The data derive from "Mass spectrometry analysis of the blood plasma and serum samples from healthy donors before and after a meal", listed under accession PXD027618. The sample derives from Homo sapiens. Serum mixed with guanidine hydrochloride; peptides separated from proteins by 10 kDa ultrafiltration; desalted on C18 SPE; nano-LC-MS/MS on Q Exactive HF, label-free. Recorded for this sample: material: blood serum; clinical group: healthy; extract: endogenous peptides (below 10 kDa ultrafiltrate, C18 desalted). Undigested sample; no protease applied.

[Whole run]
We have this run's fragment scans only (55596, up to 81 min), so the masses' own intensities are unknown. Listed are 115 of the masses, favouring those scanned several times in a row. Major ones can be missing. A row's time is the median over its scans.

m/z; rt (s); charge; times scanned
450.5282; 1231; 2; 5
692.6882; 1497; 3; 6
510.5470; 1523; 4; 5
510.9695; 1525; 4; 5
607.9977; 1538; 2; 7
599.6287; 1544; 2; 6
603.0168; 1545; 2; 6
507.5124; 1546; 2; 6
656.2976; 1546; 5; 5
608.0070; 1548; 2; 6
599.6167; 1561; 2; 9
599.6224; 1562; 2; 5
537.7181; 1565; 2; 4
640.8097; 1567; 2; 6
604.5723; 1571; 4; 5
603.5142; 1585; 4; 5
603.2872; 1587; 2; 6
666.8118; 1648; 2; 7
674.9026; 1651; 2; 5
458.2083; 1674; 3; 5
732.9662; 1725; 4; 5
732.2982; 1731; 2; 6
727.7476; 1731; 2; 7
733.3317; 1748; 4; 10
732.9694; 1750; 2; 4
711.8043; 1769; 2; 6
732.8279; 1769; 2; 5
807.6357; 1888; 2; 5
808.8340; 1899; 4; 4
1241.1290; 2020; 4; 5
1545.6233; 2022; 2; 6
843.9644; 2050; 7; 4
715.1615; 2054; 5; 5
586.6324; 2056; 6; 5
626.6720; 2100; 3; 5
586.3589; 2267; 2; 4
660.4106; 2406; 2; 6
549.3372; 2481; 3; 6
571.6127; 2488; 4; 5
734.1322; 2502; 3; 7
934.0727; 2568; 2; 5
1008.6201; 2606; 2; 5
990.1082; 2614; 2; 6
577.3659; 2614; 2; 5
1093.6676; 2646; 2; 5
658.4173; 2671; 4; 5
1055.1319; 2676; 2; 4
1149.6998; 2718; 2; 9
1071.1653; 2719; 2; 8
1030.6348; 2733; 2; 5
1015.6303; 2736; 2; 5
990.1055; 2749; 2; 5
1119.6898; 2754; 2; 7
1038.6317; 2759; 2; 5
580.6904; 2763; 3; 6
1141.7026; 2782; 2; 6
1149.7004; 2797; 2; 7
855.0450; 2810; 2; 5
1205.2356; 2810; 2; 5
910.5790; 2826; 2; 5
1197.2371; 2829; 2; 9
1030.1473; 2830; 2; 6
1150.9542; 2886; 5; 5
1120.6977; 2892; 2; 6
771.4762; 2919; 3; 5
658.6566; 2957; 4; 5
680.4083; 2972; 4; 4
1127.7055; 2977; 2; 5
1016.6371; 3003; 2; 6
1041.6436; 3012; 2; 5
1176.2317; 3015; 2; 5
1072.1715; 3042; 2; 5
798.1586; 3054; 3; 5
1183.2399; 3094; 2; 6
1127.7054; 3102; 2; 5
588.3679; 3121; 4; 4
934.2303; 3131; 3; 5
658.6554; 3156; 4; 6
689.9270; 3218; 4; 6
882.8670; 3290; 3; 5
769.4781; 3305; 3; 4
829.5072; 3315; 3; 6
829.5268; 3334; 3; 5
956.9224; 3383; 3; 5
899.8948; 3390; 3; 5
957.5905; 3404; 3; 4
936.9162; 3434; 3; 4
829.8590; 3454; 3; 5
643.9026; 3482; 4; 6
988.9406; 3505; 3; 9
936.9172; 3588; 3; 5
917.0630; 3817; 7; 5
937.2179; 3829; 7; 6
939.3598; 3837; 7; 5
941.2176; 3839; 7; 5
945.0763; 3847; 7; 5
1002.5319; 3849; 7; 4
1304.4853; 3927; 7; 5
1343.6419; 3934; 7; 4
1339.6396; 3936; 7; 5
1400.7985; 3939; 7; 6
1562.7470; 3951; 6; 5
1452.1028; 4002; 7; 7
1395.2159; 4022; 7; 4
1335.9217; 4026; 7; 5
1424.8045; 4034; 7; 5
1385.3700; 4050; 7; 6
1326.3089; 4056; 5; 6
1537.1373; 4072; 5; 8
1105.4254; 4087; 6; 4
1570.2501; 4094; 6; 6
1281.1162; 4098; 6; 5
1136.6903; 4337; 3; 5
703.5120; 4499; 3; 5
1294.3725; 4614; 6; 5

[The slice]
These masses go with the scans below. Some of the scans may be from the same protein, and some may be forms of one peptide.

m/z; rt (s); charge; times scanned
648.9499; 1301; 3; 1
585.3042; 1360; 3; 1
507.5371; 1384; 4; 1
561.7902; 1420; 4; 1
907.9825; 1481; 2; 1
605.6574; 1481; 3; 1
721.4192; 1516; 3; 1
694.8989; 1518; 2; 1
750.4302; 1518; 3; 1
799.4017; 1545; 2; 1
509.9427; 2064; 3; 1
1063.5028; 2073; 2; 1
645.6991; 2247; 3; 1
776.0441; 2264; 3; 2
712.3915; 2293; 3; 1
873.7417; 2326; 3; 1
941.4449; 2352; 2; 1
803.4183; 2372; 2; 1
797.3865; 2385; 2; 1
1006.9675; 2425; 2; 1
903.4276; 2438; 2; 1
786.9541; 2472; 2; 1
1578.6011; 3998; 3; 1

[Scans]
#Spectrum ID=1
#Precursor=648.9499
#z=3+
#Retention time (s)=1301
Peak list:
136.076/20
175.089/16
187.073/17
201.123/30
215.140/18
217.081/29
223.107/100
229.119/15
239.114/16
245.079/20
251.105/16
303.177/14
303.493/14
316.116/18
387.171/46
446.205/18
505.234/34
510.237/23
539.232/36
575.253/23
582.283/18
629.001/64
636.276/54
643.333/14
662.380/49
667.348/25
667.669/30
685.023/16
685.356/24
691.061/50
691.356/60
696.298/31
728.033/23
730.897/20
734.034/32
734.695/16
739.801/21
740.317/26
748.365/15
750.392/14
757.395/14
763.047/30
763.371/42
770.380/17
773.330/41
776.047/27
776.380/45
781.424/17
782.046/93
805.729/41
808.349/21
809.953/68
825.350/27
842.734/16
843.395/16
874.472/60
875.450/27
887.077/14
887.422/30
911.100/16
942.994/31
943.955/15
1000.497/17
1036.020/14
Fragment annotation:
- a2, 201.123
- b2, 229.119
- y2, 303.177
- y6^2+, 387.171
- y4, 505.234
- y14^3+, 539.232
- y5, 636.276
- y12^2+, 696.298
- y13^2+, 739.801
- y6, 773.330
- y14^2+, 808.349
Proposed sequence: DLTHSDSESSLHMSDRQ (prob. 0.99)

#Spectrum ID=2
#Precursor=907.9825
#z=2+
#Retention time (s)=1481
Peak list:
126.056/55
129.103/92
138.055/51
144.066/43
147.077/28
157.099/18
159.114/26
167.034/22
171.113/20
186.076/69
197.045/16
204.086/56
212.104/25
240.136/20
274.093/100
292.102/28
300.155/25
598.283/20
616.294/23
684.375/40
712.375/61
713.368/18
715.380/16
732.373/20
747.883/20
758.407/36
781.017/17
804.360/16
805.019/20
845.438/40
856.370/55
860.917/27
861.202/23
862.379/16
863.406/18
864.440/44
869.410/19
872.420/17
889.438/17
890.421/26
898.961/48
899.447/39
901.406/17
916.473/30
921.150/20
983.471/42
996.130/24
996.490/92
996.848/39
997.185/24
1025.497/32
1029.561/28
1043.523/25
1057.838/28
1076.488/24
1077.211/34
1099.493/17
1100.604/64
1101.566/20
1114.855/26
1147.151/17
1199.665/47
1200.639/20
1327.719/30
Fragment annotation:
- b5-18, 598.283
- b5, 616.294
- b14-17^2+, 747.883
- y8, 845.438
- p-18^2+, 898.961
- y9-17, 899.447
- y9, 916.473
- y10, 1029.561
- y11, 1100.604
- y12, 1199.665
- y13, 1327.719
Proposed sequence: ETEKQVALAQGRAETLA (prob. 0.90)

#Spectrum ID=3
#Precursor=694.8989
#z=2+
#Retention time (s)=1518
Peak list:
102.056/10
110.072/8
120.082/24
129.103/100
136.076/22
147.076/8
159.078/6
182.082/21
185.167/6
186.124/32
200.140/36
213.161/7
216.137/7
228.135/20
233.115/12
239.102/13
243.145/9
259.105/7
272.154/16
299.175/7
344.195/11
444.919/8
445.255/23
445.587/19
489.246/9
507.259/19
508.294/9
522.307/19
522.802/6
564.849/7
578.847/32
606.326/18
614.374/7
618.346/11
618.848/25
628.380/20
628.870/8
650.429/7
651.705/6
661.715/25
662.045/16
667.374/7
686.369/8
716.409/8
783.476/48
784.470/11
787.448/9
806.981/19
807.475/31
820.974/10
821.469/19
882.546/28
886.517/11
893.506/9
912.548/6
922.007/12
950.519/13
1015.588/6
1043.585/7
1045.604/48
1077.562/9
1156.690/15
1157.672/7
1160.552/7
Fragment annotation:
- Y immonium, 136.076
- b2, 159.078
- y2, 233.115
- internal-GGK, 243.145
- b4, 344.195
- b5-18, 489.246
- b5, 507.259
- b10^2+, 522.307
- b11^2+, 578.847
- b6, 606.326
- b12^2+, 628.380
- y7, 783.476
- y8, 882.546
- y9, 1045.604
- b11, 1156.690
Proposed sequence: TGGKYVPRAILVD (prob. 0.99)

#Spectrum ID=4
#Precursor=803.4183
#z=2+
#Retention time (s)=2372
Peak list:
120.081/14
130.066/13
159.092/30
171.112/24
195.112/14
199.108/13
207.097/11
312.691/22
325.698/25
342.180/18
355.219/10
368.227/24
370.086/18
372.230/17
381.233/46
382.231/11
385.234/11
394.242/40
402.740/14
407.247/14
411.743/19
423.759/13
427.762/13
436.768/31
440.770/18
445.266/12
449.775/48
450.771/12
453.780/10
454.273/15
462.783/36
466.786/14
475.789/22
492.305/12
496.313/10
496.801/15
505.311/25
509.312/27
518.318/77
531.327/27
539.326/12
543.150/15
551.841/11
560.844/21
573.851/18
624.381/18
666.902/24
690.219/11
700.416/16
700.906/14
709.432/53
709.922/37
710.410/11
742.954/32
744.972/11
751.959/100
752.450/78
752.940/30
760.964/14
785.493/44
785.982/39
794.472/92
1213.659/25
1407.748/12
Fragment annotation:
- W immonium, 159.092
- a2, 171.112
- b2, 199.108
- y2, 207.097
- b11, 1213.659
- y12, 1407.748
Proposed sequence: TPPPRPPVLEEWTS (prob. 0.60); none of these (prob. 0.40)

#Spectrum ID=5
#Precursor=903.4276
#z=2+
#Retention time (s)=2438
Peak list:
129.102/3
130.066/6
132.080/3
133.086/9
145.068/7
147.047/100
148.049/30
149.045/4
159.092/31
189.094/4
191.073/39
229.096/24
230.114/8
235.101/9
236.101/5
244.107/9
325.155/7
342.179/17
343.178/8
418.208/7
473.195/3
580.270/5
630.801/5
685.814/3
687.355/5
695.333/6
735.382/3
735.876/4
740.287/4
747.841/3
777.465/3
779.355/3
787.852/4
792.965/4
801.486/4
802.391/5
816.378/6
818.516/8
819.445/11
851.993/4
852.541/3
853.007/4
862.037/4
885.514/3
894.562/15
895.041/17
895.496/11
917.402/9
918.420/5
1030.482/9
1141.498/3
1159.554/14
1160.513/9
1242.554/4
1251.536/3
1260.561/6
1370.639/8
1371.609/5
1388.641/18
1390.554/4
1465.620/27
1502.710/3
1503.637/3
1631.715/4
Fragment annotation:
- W immonium, 159.092
- internal-WGV, 343.178
- y4, 418.208
- b10^2+, 580.270
- b11^2+, 630.801
- b12-18^2+, 685.814
- b6, 687.355
- b13-17^2+, 779.355
- b13^2+, 787.852
- b7, 802.391
- b14^2+, 816.378
- b8, 917.402
- b9, 1030.482
- b10, 1159.554
- b11-18, 1242.554
- b11, 1260.561
- b12-18, 1370.639
- b12-17, 1371.609
- b12, 1388.641
- b14, 1631.715
Proposed sequence: HPPNQIDDLETQWGVG (prob. 0.99)

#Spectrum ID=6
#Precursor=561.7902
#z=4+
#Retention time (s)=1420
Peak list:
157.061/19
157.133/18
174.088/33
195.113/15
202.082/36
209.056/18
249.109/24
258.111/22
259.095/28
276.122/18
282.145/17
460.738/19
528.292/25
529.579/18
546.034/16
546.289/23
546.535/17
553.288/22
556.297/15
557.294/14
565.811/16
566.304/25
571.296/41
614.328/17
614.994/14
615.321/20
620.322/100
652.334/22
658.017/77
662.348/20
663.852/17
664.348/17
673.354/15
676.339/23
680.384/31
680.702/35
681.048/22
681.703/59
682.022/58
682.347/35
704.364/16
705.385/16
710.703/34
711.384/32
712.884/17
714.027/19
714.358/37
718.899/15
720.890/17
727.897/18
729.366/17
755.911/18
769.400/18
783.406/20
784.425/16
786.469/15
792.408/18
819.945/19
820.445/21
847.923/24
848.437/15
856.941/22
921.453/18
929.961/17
Fragment annotation:
- a2, 174.088
- b2, 202.082
- y2-18, 258.111
- y2-17, 259.095
- y2, 276.122
- p-18^4+, 557.294
- b16^3+, 571.296
- y16^3+, 620.322
- y17^3+, 658.017
- y18^3+, 681.703
- y19^3+, 710.703
- b15-18^2+, 783.406
- b15^2+, 792.408
- b16-17^2+, 847.923
- y16-17^2+, 921.453
- y16^2+, 929.961
Proposed sequence: NSAIFGGARPREEVVQKEQE (prob. 0.90)

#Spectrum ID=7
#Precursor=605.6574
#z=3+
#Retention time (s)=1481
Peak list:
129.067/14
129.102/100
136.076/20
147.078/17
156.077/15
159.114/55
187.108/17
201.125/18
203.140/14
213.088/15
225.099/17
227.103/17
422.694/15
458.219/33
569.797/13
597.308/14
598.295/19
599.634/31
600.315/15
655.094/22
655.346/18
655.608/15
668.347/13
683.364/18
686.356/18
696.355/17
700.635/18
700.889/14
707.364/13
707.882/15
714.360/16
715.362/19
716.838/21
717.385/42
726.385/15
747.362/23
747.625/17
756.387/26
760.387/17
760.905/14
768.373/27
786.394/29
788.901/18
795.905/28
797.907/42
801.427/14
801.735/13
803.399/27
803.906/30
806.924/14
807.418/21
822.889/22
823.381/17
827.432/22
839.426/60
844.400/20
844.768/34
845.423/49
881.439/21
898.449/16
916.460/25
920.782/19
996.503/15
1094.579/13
Fragment annotation:
- y2, 203.140
- b2-18, 213.088
- b11-17^2+, 569.797
- b13-17^2+, 683.364
- b6, 715.362
- y7, 717.385
- b14^2+, 756.387
- b7, 786.394
- b15-18^2+, 797.907
- b15^2+, 806.924
- y8-18, 827.432
Proposed sequence: ETEKQVALAQGRAETLA (prob. 0.90)

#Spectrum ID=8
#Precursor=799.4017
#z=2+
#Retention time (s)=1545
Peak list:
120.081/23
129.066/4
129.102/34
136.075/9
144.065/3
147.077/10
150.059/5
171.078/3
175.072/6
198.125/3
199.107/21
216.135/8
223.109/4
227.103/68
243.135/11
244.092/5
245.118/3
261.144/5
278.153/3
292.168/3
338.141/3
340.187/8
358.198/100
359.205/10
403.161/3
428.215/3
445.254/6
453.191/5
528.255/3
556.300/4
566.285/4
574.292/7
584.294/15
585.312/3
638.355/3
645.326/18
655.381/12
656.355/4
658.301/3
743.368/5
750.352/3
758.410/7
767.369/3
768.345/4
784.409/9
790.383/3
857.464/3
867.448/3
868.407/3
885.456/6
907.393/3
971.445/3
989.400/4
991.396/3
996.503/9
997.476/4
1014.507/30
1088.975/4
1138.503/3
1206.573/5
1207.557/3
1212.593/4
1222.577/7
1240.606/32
Fragment annotation:
- internal-EP-28, 199.107
- internal-EP, 227.103
- y2-18, 243.135
- y2, 261.144
- b3-17, 340.187
- y3, 358.198
- internal-VEQA, 428.215
- b5, 556.300
- y5-18, 566.285
- y5, 584.294
- b6-17, 638.355
- b6, 655.381
- b7, 784.409
- p-18^2+, 790.383
- b8-18, 867.448
- b8, 885.456
- b9-18, 996.503
- b9-17, 997.476
- b9, 1014.507
- b11-18, 1222.577
- b11, 1240.606
Proposed sequence: KVEQAVETEPEPEL (prob. 0.99)

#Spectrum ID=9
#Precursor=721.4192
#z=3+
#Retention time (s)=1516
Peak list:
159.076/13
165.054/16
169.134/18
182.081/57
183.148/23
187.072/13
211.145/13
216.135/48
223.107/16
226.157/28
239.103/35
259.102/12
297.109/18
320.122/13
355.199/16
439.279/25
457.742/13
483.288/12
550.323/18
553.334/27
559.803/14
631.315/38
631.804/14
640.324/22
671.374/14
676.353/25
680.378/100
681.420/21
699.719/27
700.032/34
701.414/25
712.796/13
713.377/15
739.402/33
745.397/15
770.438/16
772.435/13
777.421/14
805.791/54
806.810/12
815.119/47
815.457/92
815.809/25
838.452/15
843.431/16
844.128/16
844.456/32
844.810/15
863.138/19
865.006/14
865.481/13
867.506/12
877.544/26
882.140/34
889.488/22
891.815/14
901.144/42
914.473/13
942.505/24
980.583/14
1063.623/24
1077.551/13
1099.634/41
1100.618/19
Fragment annotation:
- a2, 159.076
- b2, 187.072
- internal-EPK, 355.199
- y11^2+, 550.323
- internal-PKEVV, 553.334
- b6, 640.324
- y7, 701.414
- b7, 739.402
- y8-18, 770.438
- b16^2+, 815.457
- b17^2+, 865.006
- b8, 867.506
- y9, 889.488
- b10, 1063.623
- y11, 1099.634
Proposed sequence: GEPKEVVKPVPITSPAVSKVT (prob. 0.90)

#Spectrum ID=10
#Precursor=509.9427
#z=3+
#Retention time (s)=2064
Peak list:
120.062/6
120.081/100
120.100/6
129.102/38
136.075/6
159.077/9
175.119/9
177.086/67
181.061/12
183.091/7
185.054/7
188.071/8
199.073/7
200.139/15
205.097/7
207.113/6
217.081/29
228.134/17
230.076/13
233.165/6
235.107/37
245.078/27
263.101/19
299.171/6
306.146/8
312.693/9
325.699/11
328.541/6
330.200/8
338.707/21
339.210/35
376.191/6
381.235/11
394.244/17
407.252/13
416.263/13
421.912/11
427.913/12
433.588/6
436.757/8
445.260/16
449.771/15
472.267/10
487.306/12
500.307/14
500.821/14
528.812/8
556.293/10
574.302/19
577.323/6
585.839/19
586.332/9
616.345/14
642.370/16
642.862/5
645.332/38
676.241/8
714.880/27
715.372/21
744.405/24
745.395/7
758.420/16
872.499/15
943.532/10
Fragment annotation:
- a2, 217.081
- b2, 245.078
- internal-NLA, 299.171
- y3, 416.263
- y7^2+, 436.757
- y8^2+, 472.267
- y4, 487.306
- y9^2+, 528.812
- y10-17^2+, 577.323
- y10^2+, 585.839
- y5, 616.345
- y11^2+, 642.370
- y6, 744.405
- y7, 872.499
- y8, 943.532
Proposed sequence: DEINLAKQEAQRL (prob. 0.99)

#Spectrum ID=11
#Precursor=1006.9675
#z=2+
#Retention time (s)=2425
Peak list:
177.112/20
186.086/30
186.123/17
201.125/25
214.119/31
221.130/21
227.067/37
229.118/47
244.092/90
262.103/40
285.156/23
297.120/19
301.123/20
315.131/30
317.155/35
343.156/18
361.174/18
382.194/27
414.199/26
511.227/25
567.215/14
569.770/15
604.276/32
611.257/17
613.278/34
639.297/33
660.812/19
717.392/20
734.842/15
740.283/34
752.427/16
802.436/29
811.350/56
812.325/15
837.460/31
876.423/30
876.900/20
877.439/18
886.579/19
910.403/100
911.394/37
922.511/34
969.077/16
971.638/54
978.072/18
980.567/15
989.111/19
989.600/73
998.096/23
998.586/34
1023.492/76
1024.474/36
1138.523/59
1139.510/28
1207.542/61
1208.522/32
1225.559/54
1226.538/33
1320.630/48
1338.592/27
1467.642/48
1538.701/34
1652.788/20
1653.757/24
Fragment annotation:
- internal-QG, 186.086
- internal-NV-28, 186.123
- internal-SI, 201.125
- internal-NV, 214.119
- internal-ID, 229.118
- y2-18, 244.092
- y2, 262.103
- internal-ANV, 285.156
- internal-EQG-18, 297.120
- internal-EQG, 315.131
- y3-18, 343.156
- y3, 361.174
- b3, 382.194
- internal-EANV, 414.199
- b4, 511.227
- b10^2+, 569.770
- b11-18^2+, 604.276
- b11^2+, 613.278
- b5, 639.297
- b12-18^2+, 660.812
- b7, 811.350
- b16^2+, 876.423
- b8, 910.403
- b9, 1023.492
- b10, 1138.523
- b11-18, 1207.542
- b11-17, 1208.522
- b11, 1225.559
- b12-18, 1320.630
- b14, 1538.701
- b15, 1652.788
Proposed sequence: MIHEQGDVIDSIEANVEN (prob. 0.99)

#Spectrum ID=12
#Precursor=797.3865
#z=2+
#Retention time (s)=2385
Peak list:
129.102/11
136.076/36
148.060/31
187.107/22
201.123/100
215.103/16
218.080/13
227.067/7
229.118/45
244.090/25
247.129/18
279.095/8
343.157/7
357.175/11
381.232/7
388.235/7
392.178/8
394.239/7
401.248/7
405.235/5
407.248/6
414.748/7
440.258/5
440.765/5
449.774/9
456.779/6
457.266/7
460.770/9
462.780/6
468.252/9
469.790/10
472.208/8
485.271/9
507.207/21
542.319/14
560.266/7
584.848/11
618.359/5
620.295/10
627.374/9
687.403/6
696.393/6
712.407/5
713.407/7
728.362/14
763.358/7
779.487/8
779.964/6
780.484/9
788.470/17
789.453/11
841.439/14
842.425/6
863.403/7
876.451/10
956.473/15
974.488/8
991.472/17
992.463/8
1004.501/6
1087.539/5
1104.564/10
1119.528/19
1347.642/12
Fragment annotation:
- Y immonium, 136.076
- y1, 148.060
- internal-DV-28, 187.107
- a2, 201.123
- internal-DV, 215.103
- b2, 229.118
- y2, 247.129
- internal-DQI, 357.175
- b3, 392.178
- y4-18, 472.208
- internal-LKDQ, 485.271
- b4, 507.207
- b5, 620.295
- b7, 863.403
- y8-18, 956.473
- y8, 974.488
- b8, 991.472
- b9-17, 1087.539
- b9, 1104.564
- b11, 1347.642
Proposed sequence: DIYDLKDQIQDVE (prob. 0.99)

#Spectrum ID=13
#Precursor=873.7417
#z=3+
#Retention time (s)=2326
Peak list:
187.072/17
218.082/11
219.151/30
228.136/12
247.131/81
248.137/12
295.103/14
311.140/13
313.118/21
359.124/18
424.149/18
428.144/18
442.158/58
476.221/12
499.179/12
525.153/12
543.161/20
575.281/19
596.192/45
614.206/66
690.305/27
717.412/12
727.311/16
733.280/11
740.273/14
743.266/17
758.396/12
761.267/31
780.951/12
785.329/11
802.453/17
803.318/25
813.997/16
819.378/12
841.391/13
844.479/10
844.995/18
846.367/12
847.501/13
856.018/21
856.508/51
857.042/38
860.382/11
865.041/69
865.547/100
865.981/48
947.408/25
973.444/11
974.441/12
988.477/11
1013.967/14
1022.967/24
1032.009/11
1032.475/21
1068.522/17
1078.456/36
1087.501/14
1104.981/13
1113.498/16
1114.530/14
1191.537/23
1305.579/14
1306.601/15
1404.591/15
Fragment annotation:
- y2, 247.131
- b4, 476.221
- b5, 575.281
- b6, 690.305
- b8, 947.408
- y8, 973.444
- y8 iso1, 974.441
- b17^2+, 988.477
- y17-18^2+, 1013.967
- y17^2+, 1022.967
- b9, 1078.456
- y9, 1087.501
- b19-17^2+, 1104.981
- b19^2+, 1113.498
- b10, 1191.537
- b11, 1305.579
Proposed sequence: SMKEVDEQMLNVQNKNSSYFVE (prob. 0.99)

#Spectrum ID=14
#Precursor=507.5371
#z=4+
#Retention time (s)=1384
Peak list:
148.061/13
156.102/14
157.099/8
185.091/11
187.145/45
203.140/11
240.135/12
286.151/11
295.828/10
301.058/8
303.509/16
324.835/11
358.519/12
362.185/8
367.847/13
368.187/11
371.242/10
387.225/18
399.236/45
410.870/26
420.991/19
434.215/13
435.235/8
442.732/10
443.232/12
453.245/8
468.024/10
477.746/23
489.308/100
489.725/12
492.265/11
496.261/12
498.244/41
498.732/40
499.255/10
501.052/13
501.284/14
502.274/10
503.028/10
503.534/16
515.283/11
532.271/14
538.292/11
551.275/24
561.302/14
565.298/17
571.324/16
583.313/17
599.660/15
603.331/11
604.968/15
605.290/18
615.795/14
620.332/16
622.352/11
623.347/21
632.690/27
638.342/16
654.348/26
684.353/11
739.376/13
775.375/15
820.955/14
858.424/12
Fragment annotation:
- y2, 203.140
- b4-17^2+, 240.135
- b2, 286.151
- a3, 371.242
- y4, 387.225
- b3, 399.236
- p-18^4+, 503.028
- b5-18, 565.298
- b5, 583.313
- b11^2+, 620.332
- b18^3+, 632.690
- b6, 654.348
- b15^2+, 820.955
Proposed sequence: RELPSAVSRDKSSKVPSAL (prob. 0.90)

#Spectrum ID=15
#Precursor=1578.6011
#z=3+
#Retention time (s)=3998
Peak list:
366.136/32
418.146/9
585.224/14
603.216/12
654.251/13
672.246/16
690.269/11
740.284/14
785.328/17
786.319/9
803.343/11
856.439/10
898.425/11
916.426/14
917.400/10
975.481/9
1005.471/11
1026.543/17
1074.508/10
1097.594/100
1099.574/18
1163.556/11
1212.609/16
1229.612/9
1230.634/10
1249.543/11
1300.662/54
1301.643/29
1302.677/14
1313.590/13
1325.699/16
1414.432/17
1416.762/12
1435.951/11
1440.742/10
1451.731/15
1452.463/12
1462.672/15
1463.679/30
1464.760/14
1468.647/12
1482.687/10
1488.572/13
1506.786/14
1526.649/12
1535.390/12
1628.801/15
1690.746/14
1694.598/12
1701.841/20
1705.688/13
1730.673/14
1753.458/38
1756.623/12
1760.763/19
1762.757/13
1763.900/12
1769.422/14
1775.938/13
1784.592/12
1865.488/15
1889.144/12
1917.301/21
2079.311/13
Fragment annotation: no assignments
Proposed sequence: no peptide assigned

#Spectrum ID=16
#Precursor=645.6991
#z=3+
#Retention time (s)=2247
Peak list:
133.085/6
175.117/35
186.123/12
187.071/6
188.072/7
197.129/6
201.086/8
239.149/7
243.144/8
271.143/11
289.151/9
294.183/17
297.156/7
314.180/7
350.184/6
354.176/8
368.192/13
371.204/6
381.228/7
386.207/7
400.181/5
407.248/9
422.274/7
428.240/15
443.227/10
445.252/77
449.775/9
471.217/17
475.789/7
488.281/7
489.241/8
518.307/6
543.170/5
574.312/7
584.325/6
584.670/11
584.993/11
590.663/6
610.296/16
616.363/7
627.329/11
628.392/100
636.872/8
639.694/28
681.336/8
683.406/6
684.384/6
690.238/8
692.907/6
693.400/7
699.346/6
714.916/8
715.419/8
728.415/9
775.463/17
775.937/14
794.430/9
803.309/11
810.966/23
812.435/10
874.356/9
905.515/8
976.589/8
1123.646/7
Fragment annotation:
- b2, 187.071
- y2, 294.183
- b3-18, 297.156
- b4-18, 368.192
- b4, 386.207
- y3, 422.274
- b5, 443.227
- p-18^3+, 639.694
- b9-18, 681.336
- b15-18^2+, 684.384
- b9, 699.346
- b10-18, 794.430
- y16^2+, 810.966
- b10, 812.435
- y8, 976.589
- y9, 1123.646
Proposed sequence: EGKAGGAAGLFAKQVQKKF (prob. 0.98)

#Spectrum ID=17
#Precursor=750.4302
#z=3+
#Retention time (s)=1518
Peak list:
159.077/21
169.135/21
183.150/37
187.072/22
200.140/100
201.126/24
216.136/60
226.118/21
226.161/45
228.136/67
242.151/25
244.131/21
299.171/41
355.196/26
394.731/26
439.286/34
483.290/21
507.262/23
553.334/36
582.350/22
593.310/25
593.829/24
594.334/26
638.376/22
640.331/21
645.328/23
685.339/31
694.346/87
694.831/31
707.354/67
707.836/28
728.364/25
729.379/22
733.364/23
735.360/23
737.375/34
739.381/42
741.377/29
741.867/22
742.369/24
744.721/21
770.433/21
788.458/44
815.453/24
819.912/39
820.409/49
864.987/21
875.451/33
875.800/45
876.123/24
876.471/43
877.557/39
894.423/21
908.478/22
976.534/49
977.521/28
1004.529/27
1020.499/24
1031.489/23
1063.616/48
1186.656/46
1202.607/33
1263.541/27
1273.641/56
Against scan 9, this peptide measures about 87.03 Da heavier. Recurring here: that scan's b2, b6, b10, b16^2+ and b17^2+. Shifted by that mass, divided by the ion's charge: that scan's y7 to 788.458 (y8 here), y9 to 976.534 (y10 here), y11 to 1186.656 (y12 here), y11^2+ to 593.829 (y12^2+ here).
Fragment annotation:
- a2, 159.077
- b2, 187.072
- y8^2+, 394.731
- y12^2+, 593.829
- y12^2+ iso1, 594.334
- b6, 640.331
- y8-18, 770.433
- y8, 788.458
- b16^2+, 815.453
- b17^2+, 864.987
- y10, 976.534
- b10, 1063.616
- y12, 1186.656
Proposed sequence: GEPKEVVKPVPITSPAVSKVTS (prob. 0.90)

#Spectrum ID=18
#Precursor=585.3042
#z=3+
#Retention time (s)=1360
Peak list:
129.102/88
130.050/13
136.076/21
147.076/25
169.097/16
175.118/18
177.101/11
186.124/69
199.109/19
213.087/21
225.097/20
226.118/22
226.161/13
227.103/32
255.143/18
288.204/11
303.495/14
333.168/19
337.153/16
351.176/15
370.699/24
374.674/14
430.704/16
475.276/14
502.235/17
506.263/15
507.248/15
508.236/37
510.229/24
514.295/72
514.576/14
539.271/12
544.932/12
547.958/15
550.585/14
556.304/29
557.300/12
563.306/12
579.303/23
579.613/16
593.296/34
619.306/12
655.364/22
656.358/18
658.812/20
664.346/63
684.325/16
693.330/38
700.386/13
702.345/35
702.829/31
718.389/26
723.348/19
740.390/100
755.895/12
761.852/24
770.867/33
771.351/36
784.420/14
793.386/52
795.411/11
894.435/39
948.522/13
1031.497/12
Relative to scan 8, the neutral mass is about 156.10 Da heavier. Recurring here: scan 8's b5 and b7. Shifted by that mass: that scan's y3 to 514.295 (y4 here), y5 to 740.390 (y6 here).
Fragment annotation:
- y1, 175.118
- y2, 288.204
- y6^2+, 370.699
- y4, 514.295
- b5, 556.304
- p-18^3+, 579.303
- b6, 655.364
- y6, 740.390
- b7, 784.420
Proposed sequence: KVEQAVETEPEPELR (prob. 0.99)

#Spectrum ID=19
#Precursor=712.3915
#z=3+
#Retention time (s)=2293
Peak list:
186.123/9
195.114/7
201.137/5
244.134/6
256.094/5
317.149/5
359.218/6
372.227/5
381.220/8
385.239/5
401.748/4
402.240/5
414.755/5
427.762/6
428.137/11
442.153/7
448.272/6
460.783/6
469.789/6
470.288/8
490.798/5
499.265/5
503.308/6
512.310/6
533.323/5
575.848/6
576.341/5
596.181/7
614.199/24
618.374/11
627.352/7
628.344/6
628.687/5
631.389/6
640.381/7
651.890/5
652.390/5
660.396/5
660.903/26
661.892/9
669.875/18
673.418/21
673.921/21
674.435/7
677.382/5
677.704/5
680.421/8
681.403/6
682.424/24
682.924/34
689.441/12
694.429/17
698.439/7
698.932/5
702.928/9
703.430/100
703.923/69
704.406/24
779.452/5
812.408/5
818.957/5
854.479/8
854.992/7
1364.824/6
Fragment annotation:
- y3, 381.220
- y16^2+, 818.957
- y17^2+, 854.479
Proposed sequence: (+42.01)-AEGKAGGAAGLFAKQVQKKFS (prob. 0.60); none of these (prob. 0.40)

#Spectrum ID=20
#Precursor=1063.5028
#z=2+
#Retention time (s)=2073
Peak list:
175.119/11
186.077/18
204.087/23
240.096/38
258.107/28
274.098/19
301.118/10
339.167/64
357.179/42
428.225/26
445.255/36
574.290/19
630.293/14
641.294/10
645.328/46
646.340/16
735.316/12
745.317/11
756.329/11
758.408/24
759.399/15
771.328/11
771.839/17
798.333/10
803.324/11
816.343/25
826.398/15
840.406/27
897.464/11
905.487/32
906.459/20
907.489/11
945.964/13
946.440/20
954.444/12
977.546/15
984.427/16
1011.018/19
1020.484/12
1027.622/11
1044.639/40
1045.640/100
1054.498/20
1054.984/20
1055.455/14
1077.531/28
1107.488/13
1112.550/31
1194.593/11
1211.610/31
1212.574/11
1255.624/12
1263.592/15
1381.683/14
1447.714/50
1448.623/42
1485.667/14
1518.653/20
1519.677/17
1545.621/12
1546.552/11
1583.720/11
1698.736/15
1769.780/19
Fragment annotation:
- b3-18, 240.096
- b3, 258.107
- b4-18, 339.167
- b4, 357.179
- y6, 641.294
- y7, 756.329
- b9-18, 798.333
- b9, 816.343
- b17^2+, 840.406
- y9, 984.427
- p-18^2+, 1054.498
- p-17^2+, 1054.984
- y10, 1112.550
- y11-17, 1194.593
- y11, 1211.610
- y13, 1381.683
Proposed sequence: (+42.01)-AGSVADSDAVVKLDDGHLNNS (prob. 0.99)

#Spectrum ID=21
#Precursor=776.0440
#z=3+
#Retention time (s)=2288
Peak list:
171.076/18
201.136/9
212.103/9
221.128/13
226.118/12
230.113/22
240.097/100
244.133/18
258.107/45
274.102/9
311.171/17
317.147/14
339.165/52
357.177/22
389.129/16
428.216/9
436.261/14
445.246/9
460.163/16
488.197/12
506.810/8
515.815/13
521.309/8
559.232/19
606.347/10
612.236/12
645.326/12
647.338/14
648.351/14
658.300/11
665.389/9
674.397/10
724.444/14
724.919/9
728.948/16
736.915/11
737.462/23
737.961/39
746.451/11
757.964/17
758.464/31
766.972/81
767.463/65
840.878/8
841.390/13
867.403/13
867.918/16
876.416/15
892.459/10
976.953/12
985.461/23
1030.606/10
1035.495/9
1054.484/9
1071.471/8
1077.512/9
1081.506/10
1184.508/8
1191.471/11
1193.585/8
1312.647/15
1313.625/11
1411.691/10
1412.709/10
Compared with scan 20, this peptide measures about 200.12 Da heavier. Shared peaks include scan 20's b3 and b4. Shifted by that mass: scan 20's y10 to 1312.647 (y12 here).
Fragment annotation:
- b2, 171.076
- a3, 230.113
- b3-18, 240.097
- b3, 258.107
- internal-ADS, 274.102
- b4-18, 339.165
- b4, 357.177
- internal-ADSD, 389.129
- b5, 428.216
- y6, 647.338
- y17^2+, 892.459
- y19-17^2+, 976.953
- y19^2+, 985.461
- b21^2+, 1054.484
- y10, 1071.471
- y12, 1312.647
- y13, 1411.691
Proposed sequence: (+42.01)-AGSVADSDAVVKLDDGHLNNSLS (prob. 0.90)

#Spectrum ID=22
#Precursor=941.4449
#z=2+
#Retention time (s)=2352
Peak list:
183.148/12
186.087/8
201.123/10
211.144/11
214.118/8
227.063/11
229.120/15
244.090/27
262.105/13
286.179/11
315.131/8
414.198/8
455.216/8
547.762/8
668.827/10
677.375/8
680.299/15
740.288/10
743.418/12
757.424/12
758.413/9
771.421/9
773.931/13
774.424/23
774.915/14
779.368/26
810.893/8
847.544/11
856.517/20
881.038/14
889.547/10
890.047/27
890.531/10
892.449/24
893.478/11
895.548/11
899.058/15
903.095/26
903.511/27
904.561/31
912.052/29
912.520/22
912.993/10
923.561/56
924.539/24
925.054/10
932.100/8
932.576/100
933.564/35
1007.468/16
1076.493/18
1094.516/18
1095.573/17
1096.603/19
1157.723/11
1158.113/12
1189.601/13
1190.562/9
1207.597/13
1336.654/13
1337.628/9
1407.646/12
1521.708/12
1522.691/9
Against scan 11, the neutral mass is about 131.05 Da lighter. Shared peaks include scan 11's y2. Shifted by that mass: scan 11's b7 to 680.299 (b6 here), b8 to 779.368 (b7 here), b9 to 892.449 (b8 here), b10 to 1007.468 (b9 here), b11 to 1094.516 (b10 here).
Fragment annotation:
- y2-18, 244.090
- y2, 262.105
- internal-EQG, 315.131
- internal-EANV, 414.198
- b10^2+, 547.762
- b12^2+, 668.827
- b6, 680.299
- b7, 779.368
- b15^2+, 810.893
- b8, 892.449
- b9, 1007.468
- b10-18, 1076.493
- b10, 1094.516
- b11-18, 1189.601
- b11-17, 1190.562
- b11, 1207.597
- b12, 1336.654
- b14, 1521.708
Proposed sequence: IHEQGDVIDSIEANVEN (prob. 0.99)

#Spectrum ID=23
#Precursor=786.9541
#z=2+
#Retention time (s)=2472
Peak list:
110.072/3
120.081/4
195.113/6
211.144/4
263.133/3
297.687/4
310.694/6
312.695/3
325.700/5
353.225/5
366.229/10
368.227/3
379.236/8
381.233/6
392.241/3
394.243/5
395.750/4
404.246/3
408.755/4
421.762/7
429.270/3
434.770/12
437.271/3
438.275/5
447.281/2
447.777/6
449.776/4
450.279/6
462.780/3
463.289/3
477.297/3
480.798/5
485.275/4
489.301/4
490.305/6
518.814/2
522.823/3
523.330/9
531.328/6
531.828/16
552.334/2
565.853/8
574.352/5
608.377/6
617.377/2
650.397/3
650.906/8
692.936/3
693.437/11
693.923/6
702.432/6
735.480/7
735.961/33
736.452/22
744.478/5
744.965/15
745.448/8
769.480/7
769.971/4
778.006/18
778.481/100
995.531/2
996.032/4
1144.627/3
Fragment annotation:
- y4, 429.270
- b5, 485.275
- y7, 736.452
- b12, 1144.627
Proposed sequence: AGKDIPAPSPPLPLLS (prob. 0.60); none of these (prob. 0.40)

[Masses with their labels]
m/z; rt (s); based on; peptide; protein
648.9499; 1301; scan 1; DLTHSDSESSLHMSDRQ; STIM1
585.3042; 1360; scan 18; KVEQAVETEPEPELR; APOE
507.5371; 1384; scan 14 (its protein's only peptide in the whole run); RELPSAVSRDKSSKVPSAL; DNM1L (rests on one peptide)
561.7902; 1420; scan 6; NSAIFGGARPREEVVQKEQE; EIF4H
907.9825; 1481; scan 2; ETEKQVALAQGRAETLA; FHOD1
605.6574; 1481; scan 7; ETEKQVALAQGRAETLA; FHOD1
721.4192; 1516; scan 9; GEPKEVVKPVPITSPAVSKVT; PDLIM5
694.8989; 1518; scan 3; TGGKYVPRAILVD; TUBB
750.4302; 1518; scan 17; GEPKEVVKPVPITSPAVSKVTS; PDLIM5
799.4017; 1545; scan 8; KVEQAVETEPEPEL; APOE
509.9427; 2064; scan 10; DEINLAKQEAQRL; STIM1
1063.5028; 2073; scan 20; (+42.01)-AGSVADSDAVVKLDDGHLNNS; LGALSL
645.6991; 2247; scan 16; EGKAGGAAGLFAKQVQKKF; BIN2
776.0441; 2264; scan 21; (+42.01)-AGSVADSDAVVKLDDGHLNNSLS; LGALSL
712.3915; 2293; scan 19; (+42.01)-AEGKAGGAAGLFAKQVQKKFS (uncertain); BIN2, if the peptide is right
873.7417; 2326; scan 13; SMKEVDEQMLNVQNKNSSYFVE; TUBB (or a close relative)
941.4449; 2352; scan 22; IHEQGDVIDSIEANVEN; STX7
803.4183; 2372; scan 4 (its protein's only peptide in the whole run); TPPPRPPVLEEWTS (uncertain); RASGRP2, if the peptide is right (rests on one peptide)
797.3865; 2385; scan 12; DIYDLKDQIQDVE; LRRFIP2
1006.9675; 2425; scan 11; MIHEQGDVIDSIEANVEN; STX7
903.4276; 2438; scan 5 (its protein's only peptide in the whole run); HPPNQIDDLETQWGVG; KIF2A (rests on one peptide)
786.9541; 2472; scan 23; AGKDIPAPSPPLPLLS (uncertain); FHOD1, if the peptide is right
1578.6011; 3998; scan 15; not assigned; -

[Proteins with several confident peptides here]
- Scans 1 and 10: 2 peptides of Stromal interaction molecule 1 (STIM1, Q13586). These scans cover residues 288-300 and 515-531 of its 685 residues.
- Scans 3 and 13: 2 peptides of Tubulin beta chain (TUBB, P07437). These scans cover residues 55-67 and 322-343 of its 444 residues. 1 of the peptides could also come from a close relative.
- Scans 8 and 18: 2 peptides of Apolipoprotein E (APOE, P02649). These scans cover residues 19-33 of its 317 residues.
- Scans 9 and 17: 2 peptides of PDZ and LIM domain protein 5 (PDLIM5, Q96HC4). These scans cover residues 98-119 of its 596 residues.
- Scans 11 and 22: 2 peptides of Syntaxin-7 (STX7, O15400). These scans cover residues 195-212 of its 261 residues.
- Scans 20 and 21: 2 peptides of Galectin-related protein (LGALSL, Q3ZCW2). These scans cover residues 2-24 of its 172 residues.